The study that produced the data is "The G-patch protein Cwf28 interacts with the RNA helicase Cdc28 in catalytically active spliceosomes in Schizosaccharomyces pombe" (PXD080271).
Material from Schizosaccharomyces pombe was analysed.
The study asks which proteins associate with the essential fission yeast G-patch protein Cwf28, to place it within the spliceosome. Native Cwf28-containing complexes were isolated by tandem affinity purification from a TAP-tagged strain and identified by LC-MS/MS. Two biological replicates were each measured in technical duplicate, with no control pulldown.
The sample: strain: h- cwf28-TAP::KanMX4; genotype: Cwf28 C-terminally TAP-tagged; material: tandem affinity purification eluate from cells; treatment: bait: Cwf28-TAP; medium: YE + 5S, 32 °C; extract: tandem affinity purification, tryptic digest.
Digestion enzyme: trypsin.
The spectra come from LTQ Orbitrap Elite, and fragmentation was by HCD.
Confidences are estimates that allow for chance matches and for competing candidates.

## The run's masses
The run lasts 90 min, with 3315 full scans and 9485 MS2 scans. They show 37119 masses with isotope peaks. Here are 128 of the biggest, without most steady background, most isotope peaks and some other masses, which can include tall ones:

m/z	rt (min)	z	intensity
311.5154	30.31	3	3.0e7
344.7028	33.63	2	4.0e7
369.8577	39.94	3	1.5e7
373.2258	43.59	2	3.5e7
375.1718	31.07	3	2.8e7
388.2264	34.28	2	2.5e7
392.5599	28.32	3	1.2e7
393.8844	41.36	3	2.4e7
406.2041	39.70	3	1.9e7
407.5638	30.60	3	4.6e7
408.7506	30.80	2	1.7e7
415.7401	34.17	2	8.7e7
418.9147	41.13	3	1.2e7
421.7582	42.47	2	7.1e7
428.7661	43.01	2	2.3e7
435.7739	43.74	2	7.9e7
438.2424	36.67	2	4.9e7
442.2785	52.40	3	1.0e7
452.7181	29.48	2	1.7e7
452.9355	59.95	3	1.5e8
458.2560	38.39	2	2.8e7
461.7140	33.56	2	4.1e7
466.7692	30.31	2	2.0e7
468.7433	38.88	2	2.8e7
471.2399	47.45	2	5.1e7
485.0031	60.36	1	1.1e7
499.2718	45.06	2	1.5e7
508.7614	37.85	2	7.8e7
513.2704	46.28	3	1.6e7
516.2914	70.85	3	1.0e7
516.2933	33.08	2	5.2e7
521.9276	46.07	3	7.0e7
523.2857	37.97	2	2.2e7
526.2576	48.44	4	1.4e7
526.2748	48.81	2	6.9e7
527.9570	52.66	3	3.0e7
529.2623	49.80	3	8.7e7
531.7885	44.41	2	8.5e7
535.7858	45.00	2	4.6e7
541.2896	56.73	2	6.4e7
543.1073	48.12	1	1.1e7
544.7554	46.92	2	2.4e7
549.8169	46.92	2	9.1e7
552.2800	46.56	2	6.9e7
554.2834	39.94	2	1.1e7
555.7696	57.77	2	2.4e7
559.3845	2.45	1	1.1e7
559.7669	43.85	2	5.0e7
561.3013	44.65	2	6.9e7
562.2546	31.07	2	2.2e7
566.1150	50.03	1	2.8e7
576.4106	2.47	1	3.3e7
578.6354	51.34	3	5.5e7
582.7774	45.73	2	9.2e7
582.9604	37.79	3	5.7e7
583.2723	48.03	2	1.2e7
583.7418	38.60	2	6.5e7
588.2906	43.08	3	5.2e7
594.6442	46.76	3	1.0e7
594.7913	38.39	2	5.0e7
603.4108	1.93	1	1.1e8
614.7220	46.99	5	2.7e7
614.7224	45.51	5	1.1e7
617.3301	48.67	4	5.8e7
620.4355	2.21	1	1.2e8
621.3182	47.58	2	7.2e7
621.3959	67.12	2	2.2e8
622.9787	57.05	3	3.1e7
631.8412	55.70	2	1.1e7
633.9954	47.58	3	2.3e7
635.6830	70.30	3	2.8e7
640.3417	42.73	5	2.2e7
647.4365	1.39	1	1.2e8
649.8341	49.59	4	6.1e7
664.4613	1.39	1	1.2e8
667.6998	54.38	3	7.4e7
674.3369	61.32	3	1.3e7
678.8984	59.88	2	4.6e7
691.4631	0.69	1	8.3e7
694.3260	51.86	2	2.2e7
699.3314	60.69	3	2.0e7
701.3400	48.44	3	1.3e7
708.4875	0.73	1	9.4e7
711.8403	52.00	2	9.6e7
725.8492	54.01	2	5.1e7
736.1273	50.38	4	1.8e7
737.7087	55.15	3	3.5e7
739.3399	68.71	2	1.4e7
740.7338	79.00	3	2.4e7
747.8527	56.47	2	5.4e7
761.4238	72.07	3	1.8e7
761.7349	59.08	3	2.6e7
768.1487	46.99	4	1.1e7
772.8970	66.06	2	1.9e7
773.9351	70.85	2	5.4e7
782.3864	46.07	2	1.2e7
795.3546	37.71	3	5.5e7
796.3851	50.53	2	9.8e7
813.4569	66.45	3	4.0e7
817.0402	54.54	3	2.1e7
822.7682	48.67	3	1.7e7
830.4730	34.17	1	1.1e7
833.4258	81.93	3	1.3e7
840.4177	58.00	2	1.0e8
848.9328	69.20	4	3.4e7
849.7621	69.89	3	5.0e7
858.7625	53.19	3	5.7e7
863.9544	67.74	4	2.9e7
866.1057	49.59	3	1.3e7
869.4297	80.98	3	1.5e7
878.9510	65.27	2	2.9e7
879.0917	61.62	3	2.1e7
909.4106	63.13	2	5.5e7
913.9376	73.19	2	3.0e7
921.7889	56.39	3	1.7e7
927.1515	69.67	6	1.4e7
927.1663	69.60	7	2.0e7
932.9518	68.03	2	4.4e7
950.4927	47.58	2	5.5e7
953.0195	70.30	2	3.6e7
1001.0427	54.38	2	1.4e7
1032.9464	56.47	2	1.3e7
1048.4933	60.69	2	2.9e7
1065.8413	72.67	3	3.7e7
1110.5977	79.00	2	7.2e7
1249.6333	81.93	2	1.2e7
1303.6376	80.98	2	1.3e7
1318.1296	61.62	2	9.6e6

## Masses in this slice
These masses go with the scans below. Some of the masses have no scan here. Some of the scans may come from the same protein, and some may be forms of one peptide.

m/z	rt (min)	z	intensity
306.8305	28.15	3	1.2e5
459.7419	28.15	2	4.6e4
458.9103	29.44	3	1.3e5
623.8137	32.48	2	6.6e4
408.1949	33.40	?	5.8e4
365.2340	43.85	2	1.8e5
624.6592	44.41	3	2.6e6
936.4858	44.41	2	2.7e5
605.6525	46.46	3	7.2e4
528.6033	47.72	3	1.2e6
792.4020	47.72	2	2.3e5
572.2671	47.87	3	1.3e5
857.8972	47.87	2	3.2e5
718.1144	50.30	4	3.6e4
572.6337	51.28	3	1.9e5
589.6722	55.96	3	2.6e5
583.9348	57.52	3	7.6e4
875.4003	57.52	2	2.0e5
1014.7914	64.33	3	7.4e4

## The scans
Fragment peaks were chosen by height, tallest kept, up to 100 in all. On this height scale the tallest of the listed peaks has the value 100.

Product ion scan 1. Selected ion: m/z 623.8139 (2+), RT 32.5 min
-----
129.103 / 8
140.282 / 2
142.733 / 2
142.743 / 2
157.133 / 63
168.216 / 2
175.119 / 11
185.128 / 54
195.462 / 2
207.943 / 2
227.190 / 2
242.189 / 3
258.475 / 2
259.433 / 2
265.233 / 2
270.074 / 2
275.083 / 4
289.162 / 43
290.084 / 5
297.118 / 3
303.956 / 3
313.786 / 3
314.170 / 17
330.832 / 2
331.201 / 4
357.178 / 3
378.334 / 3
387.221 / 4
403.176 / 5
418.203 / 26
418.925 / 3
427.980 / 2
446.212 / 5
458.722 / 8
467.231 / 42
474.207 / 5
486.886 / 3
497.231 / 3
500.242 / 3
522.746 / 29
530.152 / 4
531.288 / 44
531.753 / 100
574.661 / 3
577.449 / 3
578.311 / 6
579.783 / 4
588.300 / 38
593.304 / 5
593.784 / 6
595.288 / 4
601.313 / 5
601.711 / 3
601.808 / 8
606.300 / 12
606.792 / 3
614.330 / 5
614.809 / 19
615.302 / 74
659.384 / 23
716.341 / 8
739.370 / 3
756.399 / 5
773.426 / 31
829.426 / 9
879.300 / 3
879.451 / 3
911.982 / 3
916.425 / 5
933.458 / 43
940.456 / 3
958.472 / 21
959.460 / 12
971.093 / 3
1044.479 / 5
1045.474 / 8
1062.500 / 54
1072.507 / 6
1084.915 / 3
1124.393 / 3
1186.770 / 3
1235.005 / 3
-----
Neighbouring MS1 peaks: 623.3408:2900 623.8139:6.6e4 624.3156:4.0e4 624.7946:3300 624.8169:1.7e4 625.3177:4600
Fragment assignments: 531.753 y8++, 615.302 p-NH3++, 157.133 a2, 1062.500 y8, 185.128 b2, 531.288 y4, 933.458 y7, 289.162 y2, 467.231 y7++, 588.300 y9++, 773.426 y6, 522.746 y8-H2O++, 418.203 y3, 659.384 y5, 958.472 b8, 614.809 p-H2O++, 314.170 b3, 175.119 y1, 829.426 b7, 716.341 b6, 1045.474 y8-NH3, 458.722 y7-NH3++, 1072.507 b9, 1044.479 y8-H2O, 756.399 y6-NH3, 916.425 y7-NH3, 474.207 b4, 403.176 int C[Carbamidomethyl]NK, 579.783 y9-NH3++, 275.083 int C[Carbamidomethyl]N, 387.221 y6++, 357.178 int LEN, 242.189 int KL, 940.456 b8-H2O
Proposed sequence: ALEC[Carbamidomethyl]NKLENR - 99%

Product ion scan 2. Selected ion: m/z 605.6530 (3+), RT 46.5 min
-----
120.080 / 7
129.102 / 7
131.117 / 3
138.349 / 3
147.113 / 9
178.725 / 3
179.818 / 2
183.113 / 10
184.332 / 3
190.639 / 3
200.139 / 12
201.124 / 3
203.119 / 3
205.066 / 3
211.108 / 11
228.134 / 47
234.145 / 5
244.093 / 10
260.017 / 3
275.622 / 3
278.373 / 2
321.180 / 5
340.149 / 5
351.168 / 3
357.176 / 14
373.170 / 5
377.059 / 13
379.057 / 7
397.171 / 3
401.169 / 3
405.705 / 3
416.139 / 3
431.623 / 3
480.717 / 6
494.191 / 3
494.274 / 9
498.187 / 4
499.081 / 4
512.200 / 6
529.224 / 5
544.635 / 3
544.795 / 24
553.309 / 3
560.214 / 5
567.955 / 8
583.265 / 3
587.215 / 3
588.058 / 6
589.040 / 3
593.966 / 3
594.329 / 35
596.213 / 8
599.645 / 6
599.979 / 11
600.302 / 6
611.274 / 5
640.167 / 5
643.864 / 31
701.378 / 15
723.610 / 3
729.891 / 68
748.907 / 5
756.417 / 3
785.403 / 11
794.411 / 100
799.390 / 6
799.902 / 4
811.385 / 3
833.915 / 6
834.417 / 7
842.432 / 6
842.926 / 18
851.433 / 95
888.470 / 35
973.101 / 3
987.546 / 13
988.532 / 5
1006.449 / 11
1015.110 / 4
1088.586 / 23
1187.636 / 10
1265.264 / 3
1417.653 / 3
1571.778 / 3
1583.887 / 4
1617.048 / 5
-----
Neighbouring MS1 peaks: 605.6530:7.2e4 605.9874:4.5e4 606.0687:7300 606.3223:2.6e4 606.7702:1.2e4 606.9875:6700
Fragment assignments: 794.411 y15++, 851.433 y16++, 729.891 y14++, 228.134 b2, 594.329 y11++, 888.470 y8, 643.864 y12++, 544.795 y10++, 1088.586 y10, 842.926 y16-NH3++, 701.378 y13++, 357.176 b3, 987.546 y9, 200.139 a2, 211.108 b2-NH3, 785.403 y15-H2O++, 599.979 p-NH3+++, 183.113 int VT-H2O, 244.093 int NE, 147.113 y1, 494.274 y9++, 567.955 y16+++, 129.102 y1-H2O, 842.432 y16-H2O++, 512.200 b5-NH3, 599.645 p-H2O+++, 234.145 y2, 340.149 b3-NH3, 529.224 b5, 611.274 b6-NH3, 397.171 b4-NH3, 401.169 int EGDV, 811.385 b8-NH3, 416.139 int NEGD, 201.124 int VT
Proposed sequence: INEGDVVTVGQCRPLSK - 99%

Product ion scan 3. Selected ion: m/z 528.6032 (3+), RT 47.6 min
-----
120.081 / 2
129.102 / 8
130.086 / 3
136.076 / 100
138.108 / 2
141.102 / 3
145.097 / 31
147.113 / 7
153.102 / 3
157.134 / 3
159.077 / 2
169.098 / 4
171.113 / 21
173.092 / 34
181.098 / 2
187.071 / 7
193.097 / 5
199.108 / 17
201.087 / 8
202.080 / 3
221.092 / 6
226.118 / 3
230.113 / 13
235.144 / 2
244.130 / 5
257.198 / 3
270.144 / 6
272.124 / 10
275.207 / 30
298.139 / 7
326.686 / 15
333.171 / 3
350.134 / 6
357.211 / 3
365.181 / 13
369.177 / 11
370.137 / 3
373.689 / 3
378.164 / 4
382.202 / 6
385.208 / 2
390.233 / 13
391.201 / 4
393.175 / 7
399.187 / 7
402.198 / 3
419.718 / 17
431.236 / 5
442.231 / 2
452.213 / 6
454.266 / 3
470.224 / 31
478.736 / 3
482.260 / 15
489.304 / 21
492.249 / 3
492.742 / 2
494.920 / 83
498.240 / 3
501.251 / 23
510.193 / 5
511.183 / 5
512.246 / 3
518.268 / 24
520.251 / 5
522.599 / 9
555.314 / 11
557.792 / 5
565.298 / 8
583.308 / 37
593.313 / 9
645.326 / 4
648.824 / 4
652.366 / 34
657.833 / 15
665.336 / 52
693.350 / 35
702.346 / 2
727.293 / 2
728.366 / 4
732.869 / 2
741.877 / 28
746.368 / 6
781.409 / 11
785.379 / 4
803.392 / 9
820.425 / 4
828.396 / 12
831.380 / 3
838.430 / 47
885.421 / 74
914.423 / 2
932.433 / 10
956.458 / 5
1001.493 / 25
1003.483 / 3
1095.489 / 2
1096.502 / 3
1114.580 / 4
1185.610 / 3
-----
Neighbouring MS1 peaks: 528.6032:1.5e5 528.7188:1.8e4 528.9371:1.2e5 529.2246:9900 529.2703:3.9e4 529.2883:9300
Fragment assignments: 136.076 immonium Y, 494.920 y13+++, 838.430 y7, 583.308 b6, 693.350 y12++, 652.366 y5, 173.092 int AE-CO, 470.224 b5, 275.207 y2, 741.877 y13++, 1001.493 y8, 501.251 y8++, 171.113 a2, 489.304 y4, 419.718 y7++, 199.108 b2, 657.833 y11++, 326.686 y5++, 482.260 int PAEAI, 390.233 y3, 369.177 int PAEA, 555.314 a6, 781.409 y6, 272.124 int AEA, 932.433 b9, 803.392 b8, 593.313 y10++, 522.599 p-H2O+++, 565.298 b6-H2O, 201.087 int AE, 129.102 y1-H2O, 399.187 b4, 187.071 int GE, 298.139 int PAE, 147.113 y1, 270.144 b3, 350.134 int YGE, 452.213 b5-H2O, 221.092 int YG, 382.202 y6-H2O++, 746.368 b7, 193.097 int YG-CO, 557.792 y9++, 244.130 int DK, 728.366 b7-H2O, 645.326 int PAEAIY, 785.379 b8-H2O, 378.164 int YVD, 820.425 y7-H2O, 1114.580 y9, 169.098 int PA, 648.824 y11-H2O++, 1185.610 y10, 141.102 int PA-CO, 492.249 y8-H2O++, 1096.502 b10 M+1, 257.198 y2-H2O, 130.086 y1-NH3, 914.423 b9-H2O, 138.108 y2++, 385.208 int AEAI, 1095.489 b10, 159.077 int GE-CO, 181.098 b2-H2O, 492.742 y8-NH3++, 442.231 a5, 732.869 y13-H2O++
Proposed sequence: TPAEAIYGEYVDKK - 99%

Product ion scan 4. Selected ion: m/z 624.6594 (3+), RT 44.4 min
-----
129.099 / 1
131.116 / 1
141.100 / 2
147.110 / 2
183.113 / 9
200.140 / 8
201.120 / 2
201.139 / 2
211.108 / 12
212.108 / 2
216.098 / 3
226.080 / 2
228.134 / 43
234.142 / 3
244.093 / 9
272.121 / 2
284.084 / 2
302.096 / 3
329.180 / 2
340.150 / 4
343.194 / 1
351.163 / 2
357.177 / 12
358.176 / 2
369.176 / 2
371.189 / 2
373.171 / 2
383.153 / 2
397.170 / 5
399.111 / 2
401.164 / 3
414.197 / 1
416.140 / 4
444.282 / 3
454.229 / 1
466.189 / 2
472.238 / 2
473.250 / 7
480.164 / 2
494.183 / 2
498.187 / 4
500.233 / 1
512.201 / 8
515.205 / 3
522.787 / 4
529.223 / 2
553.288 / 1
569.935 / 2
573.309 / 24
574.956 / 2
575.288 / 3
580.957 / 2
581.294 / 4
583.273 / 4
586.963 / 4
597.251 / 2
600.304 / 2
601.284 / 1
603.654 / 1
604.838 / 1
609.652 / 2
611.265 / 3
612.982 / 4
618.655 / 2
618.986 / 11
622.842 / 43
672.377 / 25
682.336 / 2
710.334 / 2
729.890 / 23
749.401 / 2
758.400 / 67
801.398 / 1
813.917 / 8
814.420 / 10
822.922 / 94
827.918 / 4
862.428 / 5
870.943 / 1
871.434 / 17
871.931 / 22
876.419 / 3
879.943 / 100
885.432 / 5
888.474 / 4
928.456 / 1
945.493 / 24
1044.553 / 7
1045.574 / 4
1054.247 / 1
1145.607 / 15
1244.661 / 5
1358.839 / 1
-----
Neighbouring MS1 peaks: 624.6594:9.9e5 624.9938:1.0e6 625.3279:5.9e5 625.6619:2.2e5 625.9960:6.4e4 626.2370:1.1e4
Relative to scan 2, the neutral mass is about 57.02 Da heavier. Recurring here: that scan's b2, b3, b5, y1 and y2. Shifted by that mass, divided by the ion's charge: scan 2's y8 to 945.493, y9 to 1044.553, y9++ to 522.787, y10 to 1145.607, y10++ to 573.309.
Fragment assignments: 879.943 y16++, 822.922 y15++, 758.400 y14++, 622.842 y11++, 228.134 b2, 672.377 y12++, 945.493 y8, 573.309 y10++, 729.890 y13++, 1145.607 y10, 211.108 b2-NH3, 357.177 b3, 618.986 p-NH3+++, 814.420 y15-H2O++ M+1, 244.093 int NE, 512.201 b5-NH3, 200.140 a2, 813.917 y15-H2O++, 1044.553 y9, 473.250 y8++, 397.170 b4-NH3, 586.963 y16+++, 522.787 y9++, 416.140 int NEGD, 888.474 y7, 340.150 b3-NH3, 444.282 y4, 216.098 int NE-CO, 234.142 y2, 302.096 int EGD, 611.265 b6-NH3, 401.164 int EGDV, 618.655 p-H2O+++, 329.180 a3, 226.080 int NE-H2O, 371.189 int GDVV, 272.121 int GDV, 710.334 b7-NH3, 749.401 y14-H2O++, 529.223 b5, 147.110 y1, 414.197 b4, 870.943 y16-H2O++
Proposed sequence: INEGDVVTVGQC[Carbamidomethyl]RPLSK - 99%

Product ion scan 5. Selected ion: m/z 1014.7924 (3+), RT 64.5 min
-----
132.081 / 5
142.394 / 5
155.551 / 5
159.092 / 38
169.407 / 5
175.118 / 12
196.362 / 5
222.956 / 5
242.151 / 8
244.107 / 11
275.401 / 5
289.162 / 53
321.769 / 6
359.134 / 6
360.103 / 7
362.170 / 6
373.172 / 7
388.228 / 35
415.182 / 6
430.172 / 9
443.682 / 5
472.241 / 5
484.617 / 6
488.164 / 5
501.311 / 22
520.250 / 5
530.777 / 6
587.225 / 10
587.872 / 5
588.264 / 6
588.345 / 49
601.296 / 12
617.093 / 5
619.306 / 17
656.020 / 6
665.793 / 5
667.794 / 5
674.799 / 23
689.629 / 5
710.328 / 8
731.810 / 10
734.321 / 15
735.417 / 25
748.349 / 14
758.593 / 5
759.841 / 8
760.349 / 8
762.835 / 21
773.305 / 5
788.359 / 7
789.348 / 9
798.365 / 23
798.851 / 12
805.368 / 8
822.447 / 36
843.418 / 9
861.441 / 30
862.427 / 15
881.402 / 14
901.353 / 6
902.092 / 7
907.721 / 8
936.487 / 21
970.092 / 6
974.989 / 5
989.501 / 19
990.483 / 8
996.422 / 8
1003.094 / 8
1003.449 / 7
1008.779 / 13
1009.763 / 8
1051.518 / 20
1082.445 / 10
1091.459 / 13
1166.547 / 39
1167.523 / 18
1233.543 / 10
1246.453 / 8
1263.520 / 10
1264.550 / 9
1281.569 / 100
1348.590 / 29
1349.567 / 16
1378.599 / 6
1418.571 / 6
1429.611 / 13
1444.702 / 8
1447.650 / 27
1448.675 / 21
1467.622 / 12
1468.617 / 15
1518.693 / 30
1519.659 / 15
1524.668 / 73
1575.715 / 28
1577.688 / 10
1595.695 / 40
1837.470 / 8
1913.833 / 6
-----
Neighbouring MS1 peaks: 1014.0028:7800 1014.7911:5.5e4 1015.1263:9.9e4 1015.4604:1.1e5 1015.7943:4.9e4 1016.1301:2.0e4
Fragment assignments: 1281.569 y11, 1524.668 y13, 289.162 y2, 588.345 y5, 1595.695 y14, 1166.547 y10, 159.092 immonium W, 822.447 y7, 388.228 y3, 861.441 b7, 1518.693 b13, 1348.590 b11, 1575.715 b14, 1447.650 b12, 735.417 y6, 798.365 y14++, 674.799 b11++, 501.311 y4, 936.487 y8, 762.835 y13++, 1051.518 y9, 989.501 b8, 619.306 b5, 734.321 y12++, 1468.617 y12 M+1, 748.349 b6, 881.402 b15++, 1091.459 y19++, 1008.779 p-H2O+++, 601.296 b5-H2O, 175.118 y1, 1467.622 y12, 244.107 int GW, 1082.445 y19-H2O++, 1233.543 b10, 1577.688 y14-H2O, 843.418 b7-H2O, 789.348 y14-H2O++, 430.172 int AGWD, 1264.550 y11-NH3, 996.422 b17++, 760.349 b13++ M+1, 242.151 int IQ, 759.841 b13++, 788.359 b14++, 360.103 int DED, 373.172 b3, 415.182 int EDVA, 359.134 int GWD, 362.170 int DFV, 488.164 int QDED, 520.250 b4, 665.793 b11-H2O++
Proposed sequence: EKDFVEIQDEDVAGWDDDNSFSLVNR - 99%

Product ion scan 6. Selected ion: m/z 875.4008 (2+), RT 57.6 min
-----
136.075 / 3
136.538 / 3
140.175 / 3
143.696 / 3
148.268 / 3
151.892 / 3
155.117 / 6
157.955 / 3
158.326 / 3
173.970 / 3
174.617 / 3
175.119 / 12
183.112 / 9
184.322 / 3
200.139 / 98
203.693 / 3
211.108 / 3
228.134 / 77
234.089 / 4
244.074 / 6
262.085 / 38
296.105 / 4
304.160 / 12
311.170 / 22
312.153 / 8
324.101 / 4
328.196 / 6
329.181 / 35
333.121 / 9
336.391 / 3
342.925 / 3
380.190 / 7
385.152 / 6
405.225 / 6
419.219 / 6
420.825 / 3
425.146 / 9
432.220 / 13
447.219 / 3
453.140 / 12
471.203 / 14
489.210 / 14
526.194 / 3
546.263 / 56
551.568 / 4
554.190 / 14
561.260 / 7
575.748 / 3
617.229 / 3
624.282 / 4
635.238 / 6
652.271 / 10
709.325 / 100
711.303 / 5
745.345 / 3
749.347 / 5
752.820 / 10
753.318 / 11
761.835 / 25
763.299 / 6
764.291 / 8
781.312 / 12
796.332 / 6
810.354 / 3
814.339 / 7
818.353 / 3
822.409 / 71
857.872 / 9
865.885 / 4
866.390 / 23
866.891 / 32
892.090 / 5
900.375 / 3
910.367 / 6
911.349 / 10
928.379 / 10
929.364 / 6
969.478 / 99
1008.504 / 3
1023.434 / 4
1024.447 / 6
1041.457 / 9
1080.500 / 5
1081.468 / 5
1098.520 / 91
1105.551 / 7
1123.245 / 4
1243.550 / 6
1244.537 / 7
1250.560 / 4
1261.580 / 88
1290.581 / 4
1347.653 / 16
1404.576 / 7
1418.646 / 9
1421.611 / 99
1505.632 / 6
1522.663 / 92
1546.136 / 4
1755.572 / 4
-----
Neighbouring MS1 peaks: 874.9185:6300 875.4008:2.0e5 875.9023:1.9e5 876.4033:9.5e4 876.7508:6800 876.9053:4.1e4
Fragment assignments: 709.325 y5, 1421.611 y10, 969.478 y7, 200.139 a2, 1522.663 y11, 1098.520 y8, 1261.580 y9, 228.134 b2, 822.409 y6, 546.263 y4, 262.085 int TC[Carbamidomethyl], 329.181 b3, 866.891 p-NH3++, 761.835 y11++, 866.390 p-H2O++, 311.170 b3-H2O, 554.190 int TC[Carbamidomethyl]YE, 471.203 b4-H2O, 489.210 b4, 432.220 y3, 175.119 y1, 304.160 y2, 453.140 int C[Carbamidomethyl]YE, 781.312 b6, 753.318 y11-NH3++, 928.379 b7, 752.820 y11-H2O++, 911.349 b7-NH3, 652.271 b5, 1041.457 b8, 425.146 int TC[Carbamidomethyl]Y, 312.153 b3-NH3, 764.291 b6-NH3, 1244.537 y9-NH3, 1404.576 y10-NH3, 1024.447 b8-NH3, 244.074 int TC[Carbamidomethyl]-H2O, 910.367 b7-H2O, 1505.632 y11-NH3, 763.299 b6-H2O, 635.238 b5-NH3, 711.303 y10++, 1080.500 y8-H2O, 324.101 int C[Carbamidomethyl]Y, 624.282 a5, 234.089 int TC[Carbamidomethyl]-CO, 296.105 int C[Carbamidomethyl]Y-CO, 211.108 b2-NH3, 136.075 immonium Y
Proposed sequence: NLTC[Carbamidomethyl]YEFLYNQER - 99%

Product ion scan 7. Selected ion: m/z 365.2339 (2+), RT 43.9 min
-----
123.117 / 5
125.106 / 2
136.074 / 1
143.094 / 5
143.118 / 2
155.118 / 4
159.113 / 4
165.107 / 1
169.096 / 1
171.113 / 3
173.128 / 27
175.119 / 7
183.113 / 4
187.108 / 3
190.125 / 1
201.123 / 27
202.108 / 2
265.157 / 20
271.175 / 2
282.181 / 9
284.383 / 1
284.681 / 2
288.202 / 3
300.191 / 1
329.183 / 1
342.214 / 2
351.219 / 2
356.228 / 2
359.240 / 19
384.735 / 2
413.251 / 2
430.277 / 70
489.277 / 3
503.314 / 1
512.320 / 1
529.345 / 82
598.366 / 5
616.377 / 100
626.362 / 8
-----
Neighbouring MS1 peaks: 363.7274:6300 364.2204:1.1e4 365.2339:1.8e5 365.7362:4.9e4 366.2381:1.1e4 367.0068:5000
Fragment assignments: 616.377 y6, 529.345 y5, 430.277 y4, 201.123 b2, 173.128 a2, 359.240 y3, 282.181 b3-H2O, 175.119 y1, 598.366 y6-H2O, 159.113 int SV-CO, 183.113 b2-H2O, 171.113 int VA, 288.202 y2, 187.108 int SV, 356.228 p-H2O++, 143.118 int VA-CO, 271.175 y2-NH3, 413.251 y4-NH3, 342.214 y3-NH3, 169.096 int SV-H2O, 300.191 b3, 329.183 int SVAA, 512.320 y5-NH3
Proposed sequence: LSVAALR - 99%

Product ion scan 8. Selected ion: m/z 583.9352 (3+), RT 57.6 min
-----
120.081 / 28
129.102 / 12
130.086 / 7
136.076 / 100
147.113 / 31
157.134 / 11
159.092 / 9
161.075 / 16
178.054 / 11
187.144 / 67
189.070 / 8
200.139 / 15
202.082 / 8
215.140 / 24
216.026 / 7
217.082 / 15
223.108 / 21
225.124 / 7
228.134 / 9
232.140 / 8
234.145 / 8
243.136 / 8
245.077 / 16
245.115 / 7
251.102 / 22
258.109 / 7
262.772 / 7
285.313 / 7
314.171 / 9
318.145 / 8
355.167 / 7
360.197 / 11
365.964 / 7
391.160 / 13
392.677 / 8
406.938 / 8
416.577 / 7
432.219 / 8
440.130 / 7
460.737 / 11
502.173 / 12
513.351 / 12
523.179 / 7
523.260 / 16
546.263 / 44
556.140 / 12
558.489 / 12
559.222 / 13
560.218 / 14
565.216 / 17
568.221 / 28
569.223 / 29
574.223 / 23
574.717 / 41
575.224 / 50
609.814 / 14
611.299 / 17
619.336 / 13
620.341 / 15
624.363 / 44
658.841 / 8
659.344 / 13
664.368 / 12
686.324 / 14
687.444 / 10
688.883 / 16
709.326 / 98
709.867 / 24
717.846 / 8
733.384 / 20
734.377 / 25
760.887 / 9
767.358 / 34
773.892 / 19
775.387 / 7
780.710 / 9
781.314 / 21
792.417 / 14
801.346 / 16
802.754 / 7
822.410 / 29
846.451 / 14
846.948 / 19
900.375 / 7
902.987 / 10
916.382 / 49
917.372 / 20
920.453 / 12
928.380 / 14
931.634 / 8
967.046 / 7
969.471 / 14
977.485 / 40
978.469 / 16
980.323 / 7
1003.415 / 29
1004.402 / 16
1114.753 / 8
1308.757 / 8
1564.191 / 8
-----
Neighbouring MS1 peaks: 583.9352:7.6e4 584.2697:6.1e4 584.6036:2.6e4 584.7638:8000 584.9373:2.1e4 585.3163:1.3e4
The same neutral mass as scan 6, in a different charge state and at about the same time. Shared peaks include that scan's b2, b6, b7, y3, y4, y5, y6 and y7.
Fragment assignments: 136.076 immonium Y, 709.326 y5, 546.263 y4, 822.410 y6, 120.081 immonium F, 781.314 b6, 200.139 a2, 969.471 y7, 928.380 b7, 228.134 b2, 432.219 y3, 355.167 y5++
Proposed sequence: NLTC[Carbamidomethyl]YEFLYNQER - 99%

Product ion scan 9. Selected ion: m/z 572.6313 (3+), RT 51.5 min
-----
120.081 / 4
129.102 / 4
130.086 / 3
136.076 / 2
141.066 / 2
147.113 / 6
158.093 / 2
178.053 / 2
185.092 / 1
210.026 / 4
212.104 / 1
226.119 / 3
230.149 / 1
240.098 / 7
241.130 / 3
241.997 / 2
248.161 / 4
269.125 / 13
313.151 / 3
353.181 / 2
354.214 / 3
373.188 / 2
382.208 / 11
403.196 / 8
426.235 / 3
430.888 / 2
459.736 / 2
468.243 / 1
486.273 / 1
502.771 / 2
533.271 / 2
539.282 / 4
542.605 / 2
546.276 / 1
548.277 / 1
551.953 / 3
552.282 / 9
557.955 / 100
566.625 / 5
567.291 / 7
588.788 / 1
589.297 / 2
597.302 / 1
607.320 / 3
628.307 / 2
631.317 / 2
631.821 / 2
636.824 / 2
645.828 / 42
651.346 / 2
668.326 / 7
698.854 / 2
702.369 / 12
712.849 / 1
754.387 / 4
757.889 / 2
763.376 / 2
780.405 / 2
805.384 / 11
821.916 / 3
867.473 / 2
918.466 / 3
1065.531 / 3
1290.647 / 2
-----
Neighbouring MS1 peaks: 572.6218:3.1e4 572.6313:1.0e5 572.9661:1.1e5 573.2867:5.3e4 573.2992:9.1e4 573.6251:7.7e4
Fragment assignments: 668.326 b5, 147.113 y1, 566.625 p-H2O+++, 539.282 b4, 129.102 y1-H2O, 120.081 immonium F, 248.161 y2, 130.086 y1-NH3, 548.277 b9++, 230.149 y2-H2O
Proposed sequence: KLC[Carbamidomethyl]HEKGLEPEFTK - 70%

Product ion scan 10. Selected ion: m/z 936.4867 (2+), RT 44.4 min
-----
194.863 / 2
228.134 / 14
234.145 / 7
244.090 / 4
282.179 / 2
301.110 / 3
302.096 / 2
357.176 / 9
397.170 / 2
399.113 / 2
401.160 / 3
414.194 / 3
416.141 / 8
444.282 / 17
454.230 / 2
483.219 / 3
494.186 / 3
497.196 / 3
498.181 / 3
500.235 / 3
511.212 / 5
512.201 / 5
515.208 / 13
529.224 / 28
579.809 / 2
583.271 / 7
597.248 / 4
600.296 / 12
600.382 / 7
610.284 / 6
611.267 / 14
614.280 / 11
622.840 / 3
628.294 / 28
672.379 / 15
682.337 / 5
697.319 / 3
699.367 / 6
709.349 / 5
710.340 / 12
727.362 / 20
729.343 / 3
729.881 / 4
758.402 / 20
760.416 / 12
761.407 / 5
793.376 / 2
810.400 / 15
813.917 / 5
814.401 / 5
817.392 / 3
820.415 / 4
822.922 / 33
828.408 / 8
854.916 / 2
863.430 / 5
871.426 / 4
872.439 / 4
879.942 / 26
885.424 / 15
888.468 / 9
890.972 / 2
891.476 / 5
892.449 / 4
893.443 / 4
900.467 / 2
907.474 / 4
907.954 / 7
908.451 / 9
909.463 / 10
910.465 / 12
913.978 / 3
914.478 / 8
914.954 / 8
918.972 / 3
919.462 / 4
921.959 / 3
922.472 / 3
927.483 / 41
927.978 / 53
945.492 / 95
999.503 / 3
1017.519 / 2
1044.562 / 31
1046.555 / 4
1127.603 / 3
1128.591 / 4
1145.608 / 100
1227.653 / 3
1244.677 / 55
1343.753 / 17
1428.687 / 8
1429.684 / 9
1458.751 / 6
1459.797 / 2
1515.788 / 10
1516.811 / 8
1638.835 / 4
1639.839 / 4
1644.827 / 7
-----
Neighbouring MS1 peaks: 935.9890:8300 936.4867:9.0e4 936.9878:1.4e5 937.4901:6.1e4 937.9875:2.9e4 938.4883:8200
Same neutral mass as scan 4, in a different charge state and at about the same time. The peaks in common include that scan's y9, y10, y11++, y12++, y13++, y14++, y15++ and y16++.
Fragment assignments: 1145.608 y10, 945.492 y8, 1244.677 y11, 927.978 p-NH3++, 927.483 b9, 822.922 y15++, 1044.562 y9, 529.224 b5, 628.294 b6, 879.942 y16++, 727.362 b7, 758.402 y14++, 444.282 y4, 1343.753 y12, 810.400 b8-H2O, 672.379 y12++, 228.134 b2, 611.267 b6-NH3, 600.296 a6, 710.340 b7-NH3, 760.416 y6, 909.463 b9-H2O, 1515.788 y14, 357.176 b3, 888.468 y7, 1429.684 b13 M+1, 828.408 b8, 1428.687 b13, 416.141 int NEGD, 234.145 y2, 1644.827 y15, 600.382 y5, 610.284 b6-H2O, 699.367 a7, 511.212 b5-H2O, 512.201 b5-NH3, 814.401 y15-NH3++, 709.349 b7-H2O, 813.917 y15-H2O++, 863.430 b16++, 244.090 int NE, 1639.839 b15 M+1, 729.881 y13++, 871.426 y16-NH3++, 1128.591 y10-NH3, 1638.835 b15, 622.840 y11++, 1227.653 y11-NH3, 414.194 b4, 1127.603 y10-H2O, 854.916 b16-NH3++, 302.096 int EGD, 397.170 b4-NH3
Proposed sequence: INEGDVVTVGQC[Carbamidomethyl]RPLSK - 99%

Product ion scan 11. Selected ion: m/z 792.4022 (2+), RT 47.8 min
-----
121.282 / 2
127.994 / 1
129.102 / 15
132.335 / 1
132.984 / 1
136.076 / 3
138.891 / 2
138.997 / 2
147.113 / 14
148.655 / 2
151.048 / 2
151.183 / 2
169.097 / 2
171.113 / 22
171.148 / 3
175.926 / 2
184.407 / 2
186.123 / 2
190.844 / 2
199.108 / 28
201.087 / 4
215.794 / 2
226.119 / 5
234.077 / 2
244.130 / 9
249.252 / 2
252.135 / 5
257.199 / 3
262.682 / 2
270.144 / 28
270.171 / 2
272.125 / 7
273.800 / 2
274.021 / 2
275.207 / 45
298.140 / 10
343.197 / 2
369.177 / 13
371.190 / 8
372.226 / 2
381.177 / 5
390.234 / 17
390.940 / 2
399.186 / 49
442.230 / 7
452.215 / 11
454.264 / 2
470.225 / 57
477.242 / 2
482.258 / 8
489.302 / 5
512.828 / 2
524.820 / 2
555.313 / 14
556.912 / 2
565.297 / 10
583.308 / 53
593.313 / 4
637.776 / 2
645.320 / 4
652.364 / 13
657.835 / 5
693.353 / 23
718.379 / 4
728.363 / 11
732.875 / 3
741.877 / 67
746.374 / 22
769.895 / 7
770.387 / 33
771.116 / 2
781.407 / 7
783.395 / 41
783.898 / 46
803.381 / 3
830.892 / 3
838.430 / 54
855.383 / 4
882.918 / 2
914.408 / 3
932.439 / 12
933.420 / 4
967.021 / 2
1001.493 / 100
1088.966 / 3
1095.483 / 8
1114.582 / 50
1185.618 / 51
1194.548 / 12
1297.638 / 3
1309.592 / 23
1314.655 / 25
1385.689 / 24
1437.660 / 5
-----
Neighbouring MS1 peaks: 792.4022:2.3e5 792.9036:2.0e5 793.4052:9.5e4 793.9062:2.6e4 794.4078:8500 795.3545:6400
Same neutral mass as scan 3, at another charge and at about the same time. Recurring here: that scan's y7, y8, y9, y10, y10++, y11++, y12++ and y13++.
Fragment assignments: 1001.493 y8, 741.877 y13++, 470.225 b5, 838.430 y7, 583.308 b6, 1185.618 y10, 1114.582 y9, 399.186 b4, 783.898 p-H2O++ M+1, 275.207 y2, 783.395 p-H2O++, 199.108 b2, 270.144 b3, 1314.655 y11, 1385.689 y12, 1309.592 b12, 693.353 y12++, 171.113 a2, 746.374 b7, 390.234 y3, 129.102 y1-H2O, 147.113 y1, 555.313 a6, 369.177 int PAEA, 652.364 y5, 932.439 b9, 452.215 b5-H2O, 728.363 b7-H2O, 565.297 b6-H2O, 298.140 int PAE, 244.130 int DK, 482.258 int PAEAI, 371.190 a4, 781.407 y6, 272.125 int AEA, 442.230 a5, 489.302 y4, 381.177 b4-H2O, 252.135 b3-H2O, 657.835 y11++, 645.320 int PAEAIY, 593.313 y10++, 201.087 int AE, 718.379 a7, 257.199 y2-H2O, 732.875 y13-H2O++, 1297.638 y11-NH3, 136.076 immonium Y, 169.097 int PA, 372.226 y3-H2O, 343.197 int VDK
Proposed sequence: TPAEAIYGEYVDKK - 99%

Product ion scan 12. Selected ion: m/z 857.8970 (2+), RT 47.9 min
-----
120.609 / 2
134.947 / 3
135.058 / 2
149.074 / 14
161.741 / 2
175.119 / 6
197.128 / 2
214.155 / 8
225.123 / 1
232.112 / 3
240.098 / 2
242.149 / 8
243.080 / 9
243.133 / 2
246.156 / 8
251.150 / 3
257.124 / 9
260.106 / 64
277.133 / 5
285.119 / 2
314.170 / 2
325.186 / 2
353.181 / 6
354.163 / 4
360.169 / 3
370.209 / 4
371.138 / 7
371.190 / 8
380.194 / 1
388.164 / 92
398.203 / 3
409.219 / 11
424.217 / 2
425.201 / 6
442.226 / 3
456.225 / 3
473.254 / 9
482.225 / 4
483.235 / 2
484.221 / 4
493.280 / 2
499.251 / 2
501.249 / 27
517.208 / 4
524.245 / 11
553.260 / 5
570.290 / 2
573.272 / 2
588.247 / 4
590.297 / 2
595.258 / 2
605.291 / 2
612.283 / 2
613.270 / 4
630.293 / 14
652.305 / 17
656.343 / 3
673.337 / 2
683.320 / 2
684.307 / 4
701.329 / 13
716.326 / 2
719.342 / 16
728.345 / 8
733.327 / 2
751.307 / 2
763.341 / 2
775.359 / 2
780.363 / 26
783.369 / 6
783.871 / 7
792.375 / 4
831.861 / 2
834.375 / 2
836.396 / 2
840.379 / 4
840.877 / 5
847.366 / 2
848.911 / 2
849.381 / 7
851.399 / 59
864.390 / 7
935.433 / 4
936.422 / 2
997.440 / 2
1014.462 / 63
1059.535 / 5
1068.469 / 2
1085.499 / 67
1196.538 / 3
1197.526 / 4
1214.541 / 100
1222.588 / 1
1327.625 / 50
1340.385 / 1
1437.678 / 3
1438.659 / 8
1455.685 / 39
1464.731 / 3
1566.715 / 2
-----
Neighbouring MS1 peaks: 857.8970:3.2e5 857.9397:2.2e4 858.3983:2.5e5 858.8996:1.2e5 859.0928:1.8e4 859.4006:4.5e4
Fragment assignments: 1214.541 y10, 388.164 b3, 1085.499 y9, 260.106 b2, 1014.462 y8, 851.399 y7, 1327.625 y11, 1455.685 y12, 501.249 b4, 780.363 y6, 652.305 y5, 719.342 y12-H2O++, 630.293 b5, 701.329 b6, 409.219 y3, 524.245 y4, 473.254 a4, 257.124 int QQ, 243.080 b2-NH3, 728.345 y12++, 214.155 int QI-CO, 371.190 int QIE, 246.156 y2, 1438.659 y12-NH3, 242.149 int QI, 864.390 b7, 371.138 b3-NH3, 849.381 p-NH3++, 783.871 y13-H2O++ M+1, 783.369 y13-H2O++, 175.119 y1, 353.181 int QIE-H2O, 684.307 b6-NH3, 792.375 y13++, 1197.526 y10-NH3, 613.270 b5-NH3, 370.209 int QQI, 935.433 b8, 484.221 b4-NH3, 442.226 int QIEA, 232.112 a2, 1437.678 y12-H2O, 360.169 a3, 1196.538 y10-H2O, 683.320 b6-H2O, 499.251 int QQIE, 612.283 b5-H2O, 997.440 y8-NH3, 763.341 y6-NH3, 834.375 y7-NH3, 1068.469 y9-NH3, 483.235 b4-H2O, 836.396 a7, 1566.715 y13-NH3, 243.133 int IE, 314.170 int IEA, 847.366 b7-NH3, 673.337 a6, 225.123 int IE-H2O
Proposed sequence: MQQIEAYAQQDYAR - 99%

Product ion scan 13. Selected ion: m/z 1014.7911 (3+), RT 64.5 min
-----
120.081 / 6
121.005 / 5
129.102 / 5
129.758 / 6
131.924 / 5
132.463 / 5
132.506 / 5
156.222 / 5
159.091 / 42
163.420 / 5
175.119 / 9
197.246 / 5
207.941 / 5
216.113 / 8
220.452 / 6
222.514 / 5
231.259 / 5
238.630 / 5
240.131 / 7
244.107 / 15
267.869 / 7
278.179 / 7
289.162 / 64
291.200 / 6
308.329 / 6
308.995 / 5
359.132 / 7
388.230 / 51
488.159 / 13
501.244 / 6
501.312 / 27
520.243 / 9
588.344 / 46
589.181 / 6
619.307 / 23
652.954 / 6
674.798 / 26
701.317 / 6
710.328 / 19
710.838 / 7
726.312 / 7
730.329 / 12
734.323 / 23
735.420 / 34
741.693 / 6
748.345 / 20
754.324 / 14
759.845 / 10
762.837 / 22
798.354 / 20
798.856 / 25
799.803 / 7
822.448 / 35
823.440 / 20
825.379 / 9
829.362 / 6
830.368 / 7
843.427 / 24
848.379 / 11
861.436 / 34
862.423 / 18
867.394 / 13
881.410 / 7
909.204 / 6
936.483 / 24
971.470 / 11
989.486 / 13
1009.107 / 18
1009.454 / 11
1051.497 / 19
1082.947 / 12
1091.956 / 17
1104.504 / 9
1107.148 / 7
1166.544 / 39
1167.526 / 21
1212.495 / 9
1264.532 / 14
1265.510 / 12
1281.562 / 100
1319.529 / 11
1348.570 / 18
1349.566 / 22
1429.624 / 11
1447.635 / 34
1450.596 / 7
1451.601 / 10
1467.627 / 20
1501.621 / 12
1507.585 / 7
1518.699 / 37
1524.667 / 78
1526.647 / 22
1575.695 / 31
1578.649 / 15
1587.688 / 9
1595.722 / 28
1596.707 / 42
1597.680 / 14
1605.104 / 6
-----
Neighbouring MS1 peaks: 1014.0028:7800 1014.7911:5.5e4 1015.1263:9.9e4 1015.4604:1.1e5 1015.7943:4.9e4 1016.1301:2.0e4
Same precursor as scan 5 and at about the same time. The peaks in common include scan 5's y10, y11, y12, y12++, y13, y13++, y14 and y14++.
Fragment assignments: 1281.562 y11, 1524.667 y13, 289.162 y2, 388.230 y3, 588.344 y5, 159.091 immonium W, 1166.544 y10, 1518.699 b13, 822.448 y7, 861.436 b7, 735.420 y6, 1447.635 b12, 1575.695 b14, 1595.722 y14, 501.312 y4, 674.798 b11++, 798.856 y14++ M+1, 843.427 b7-H2O, 936.483 y8, 619.307 b5, 734.323 y12++, 1349.566 b11 M+1, 762.837 y13++, 798.354 y14++, 748.345 b6, 1467.627 y12, 1051.497 y9, 1009.107 p-NH3+++, 1348.570 b11, 244.107 int GW, 1264.532 y11-NH3, 754.324 y13-NH3++, 989.486 b8, 488.159 int QDED, 1082.947 y19-NH3++, 730.329 b6-H2O, 971.470 b8-H2O, 1429.624 b12-H2O, 759.845 b13++, 1451.601 y12-NH3 M+1, 175.119 y1, 520.243 b4, 1104.504 b9, 216.113 int GW-CO, 881.410 b15++, 359.132 int GWD, 1450.596 y12-NH3, 240.131 b2-H2O, 120.081 immonium F
Proposed sequence: EKDFVEIQDEDVAGWDDDNSFSLVNR - 99%

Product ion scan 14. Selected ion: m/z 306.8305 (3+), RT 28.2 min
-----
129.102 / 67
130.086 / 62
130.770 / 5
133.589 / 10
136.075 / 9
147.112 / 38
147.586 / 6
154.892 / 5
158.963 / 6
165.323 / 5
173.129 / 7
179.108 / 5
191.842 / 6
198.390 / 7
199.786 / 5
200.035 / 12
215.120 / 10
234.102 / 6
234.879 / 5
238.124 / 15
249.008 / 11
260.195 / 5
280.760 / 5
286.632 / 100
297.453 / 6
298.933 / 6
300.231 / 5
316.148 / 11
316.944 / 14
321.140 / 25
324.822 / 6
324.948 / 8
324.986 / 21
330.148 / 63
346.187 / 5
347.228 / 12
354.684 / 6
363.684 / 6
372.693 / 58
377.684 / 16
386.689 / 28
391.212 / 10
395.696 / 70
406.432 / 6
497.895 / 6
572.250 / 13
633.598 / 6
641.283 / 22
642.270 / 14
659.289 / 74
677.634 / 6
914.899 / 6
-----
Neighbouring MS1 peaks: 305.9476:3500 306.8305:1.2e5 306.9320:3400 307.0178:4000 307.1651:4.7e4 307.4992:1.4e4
Fragment assignments: 286.632 b4++, 659.289 b5, 129.102 y1-H2O, 330.148 b5++, 130.086 y1-NH3, 147.112 y1, 386.689 b6++, 321.140 b5-H2O++, 641.283 b5-H2O, 377.684 b6-H2O++, 642.270 b5-NH3, 572.250 b4, 347.228 y3, 316.148 int DSL, 391.212 y6++, 136.075 immonium Y, 147.586 b2++, 260.195 y2
Proposed sequence: HRYDSLK - 98%

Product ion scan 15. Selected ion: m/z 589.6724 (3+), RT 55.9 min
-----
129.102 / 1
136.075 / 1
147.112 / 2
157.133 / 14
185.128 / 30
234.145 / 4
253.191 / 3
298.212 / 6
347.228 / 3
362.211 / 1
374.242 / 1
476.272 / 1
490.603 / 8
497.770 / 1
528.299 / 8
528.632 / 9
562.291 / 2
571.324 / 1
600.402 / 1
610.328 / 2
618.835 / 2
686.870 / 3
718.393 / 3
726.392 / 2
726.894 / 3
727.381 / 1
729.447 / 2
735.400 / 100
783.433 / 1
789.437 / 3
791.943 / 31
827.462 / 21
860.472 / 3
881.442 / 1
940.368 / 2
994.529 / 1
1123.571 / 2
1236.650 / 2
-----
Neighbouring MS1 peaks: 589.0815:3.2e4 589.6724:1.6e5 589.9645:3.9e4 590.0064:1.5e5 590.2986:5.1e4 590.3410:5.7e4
Fragment assignments: 735.400 y13++, 791.943 y14++, 185.128 b2, 827.462 y15++, 157.133 a2, 528.632 y14+++ M+1, 490.603 y13+++, 528.299 y14+++, 298.212 b3, 234.145 y2, 686.870 y12++, 789.437 y7, 860.472 y8, 347.228 y3, 726.894 y13-NH3++, 718.393 y6, 610.328 int PNRLE, 726.392 y13-H2O++, 147.112 y1, 476.272 y4, 129.102 y1-H2O, 783.433 y14-NH3++
Proposed sequence: LALPNRLEAAEIELSK - 99%

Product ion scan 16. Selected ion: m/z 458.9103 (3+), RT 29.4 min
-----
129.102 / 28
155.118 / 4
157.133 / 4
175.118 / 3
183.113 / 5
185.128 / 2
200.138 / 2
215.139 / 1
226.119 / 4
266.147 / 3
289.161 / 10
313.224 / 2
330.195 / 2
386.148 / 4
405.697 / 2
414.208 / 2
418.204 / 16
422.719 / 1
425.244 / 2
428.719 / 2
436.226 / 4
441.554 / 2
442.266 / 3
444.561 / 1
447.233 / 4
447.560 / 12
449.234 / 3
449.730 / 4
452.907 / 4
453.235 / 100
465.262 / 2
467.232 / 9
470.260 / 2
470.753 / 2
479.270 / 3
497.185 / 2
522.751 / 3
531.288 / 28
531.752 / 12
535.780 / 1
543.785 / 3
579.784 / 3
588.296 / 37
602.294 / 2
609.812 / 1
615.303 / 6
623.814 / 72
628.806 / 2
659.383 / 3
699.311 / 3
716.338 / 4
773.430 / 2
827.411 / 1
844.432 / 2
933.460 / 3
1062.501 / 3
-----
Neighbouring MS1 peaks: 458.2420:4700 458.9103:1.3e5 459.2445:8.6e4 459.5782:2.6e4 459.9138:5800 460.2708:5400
Compared with scan 1, the neutral mass is about 128.10 Da heavier. The peaks in common include that scan's y4, y5, y6, y7, y7++, y8, y8++ and y9++. Moved by the same mass: that scan's b2 to 313.224 (b3 here), b3 to 442.266 (b4 here), b4 to 602.294 (b5 here), b6 to 844.432 (b7 here).
Fragment assignments: 453.235 p-NH3+++, 623.814 y10++, 588.296 y9++, 531.288 y4, 418.204 y3, 531.752 y8++, 289.161 y2, 467.232 y7++, 615.303 y10-NH3++, 183.113 b2-NH3, 452.907 p-H2O+++, 157.133 int AL-CO, 716.338 b6, 933.460 y7, 522.751 y8-H2O++, 266.147 y4++, 1062.501 y8, 659.383 y5, 699.311 b6-NH3, 175.118 y1, 442.266 b4, 543.785 b9++, 579.784 y9-NH3++, 185.128 int AL, 602.294 b5, 773.430 y6, 313.224 b3, 330.195 y5++, 844.432 b7, 470.753 b8-NH3++, 414.208 b7-NH3++, 425.244 b4-NH3, 200.138 b2, 470.260 b8-H2O++, 827.411 b7-NH3, 422.719 b7++
Proposed sequence: KALEC[Carbamidomethyl]NKLENR - 99%

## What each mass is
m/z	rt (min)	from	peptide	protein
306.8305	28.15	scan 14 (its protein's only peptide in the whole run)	HRYDSLK	rpl29 (rests on one peptide)
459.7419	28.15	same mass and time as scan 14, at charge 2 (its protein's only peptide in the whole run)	HRYDSLK	rpl29 (rests on one peptide)
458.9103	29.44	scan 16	KALEC[Carbamidomethyl]NKLENR	cdc5
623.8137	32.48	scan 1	ALEC[Carbamidomethyl]NKLENR	cdc5
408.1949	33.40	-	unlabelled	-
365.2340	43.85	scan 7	LSVAALR	rpl1802
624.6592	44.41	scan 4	INEGDVVTVGQC[Carbamidomethyl]RPLSK	rps1101
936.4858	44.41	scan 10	INEGDVVTVGQC[Carbamidomethyl]RPLSK	rps1101
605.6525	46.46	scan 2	INEGDVVTVGQCRPLSK	rps1101
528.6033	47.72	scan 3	TPAEAIYGEYVDKK	rps1101
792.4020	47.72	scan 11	TPAEAIYGEYVDKK	rps1101
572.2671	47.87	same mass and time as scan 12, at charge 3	MQQIEAYAQQDYAR	cdc5
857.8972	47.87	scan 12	MQQIEAYAQQDYAR	cdc5
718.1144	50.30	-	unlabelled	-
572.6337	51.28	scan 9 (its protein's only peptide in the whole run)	KLC[Carbamidomethyl]HEKGLEPEFTK (uncertain)	SPBC15D4.02, if the peptide is right (rests on one peptide)
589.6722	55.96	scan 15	LALPNRLEAAEIELSK	cdc5
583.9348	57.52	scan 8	NLTC[Carbamidomethyl]YEFLYNQER	cdc5
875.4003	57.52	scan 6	NLTC[Carbamidomethyl]YEFLYNQER	cdc5
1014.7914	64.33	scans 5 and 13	EKDFVEIQDEDVAGWDDDNSFSLVNR	cwf26

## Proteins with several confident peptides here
- Scans 1, 6, 8, 12, 15 and 16: 5 peptides of Pre-mRNA-splicing factor cdc5 (cdc5, P39964). These scans cover residues 668-678 and 710-752 of its 757 residues.
- Scans 2, 3, 4, 10 and 11: 2 peptides of Small ribosomal subunit protein uS17A (rps1101, P0CT73). These scans cover residues 41-54 and 114-130 of its 152 residues.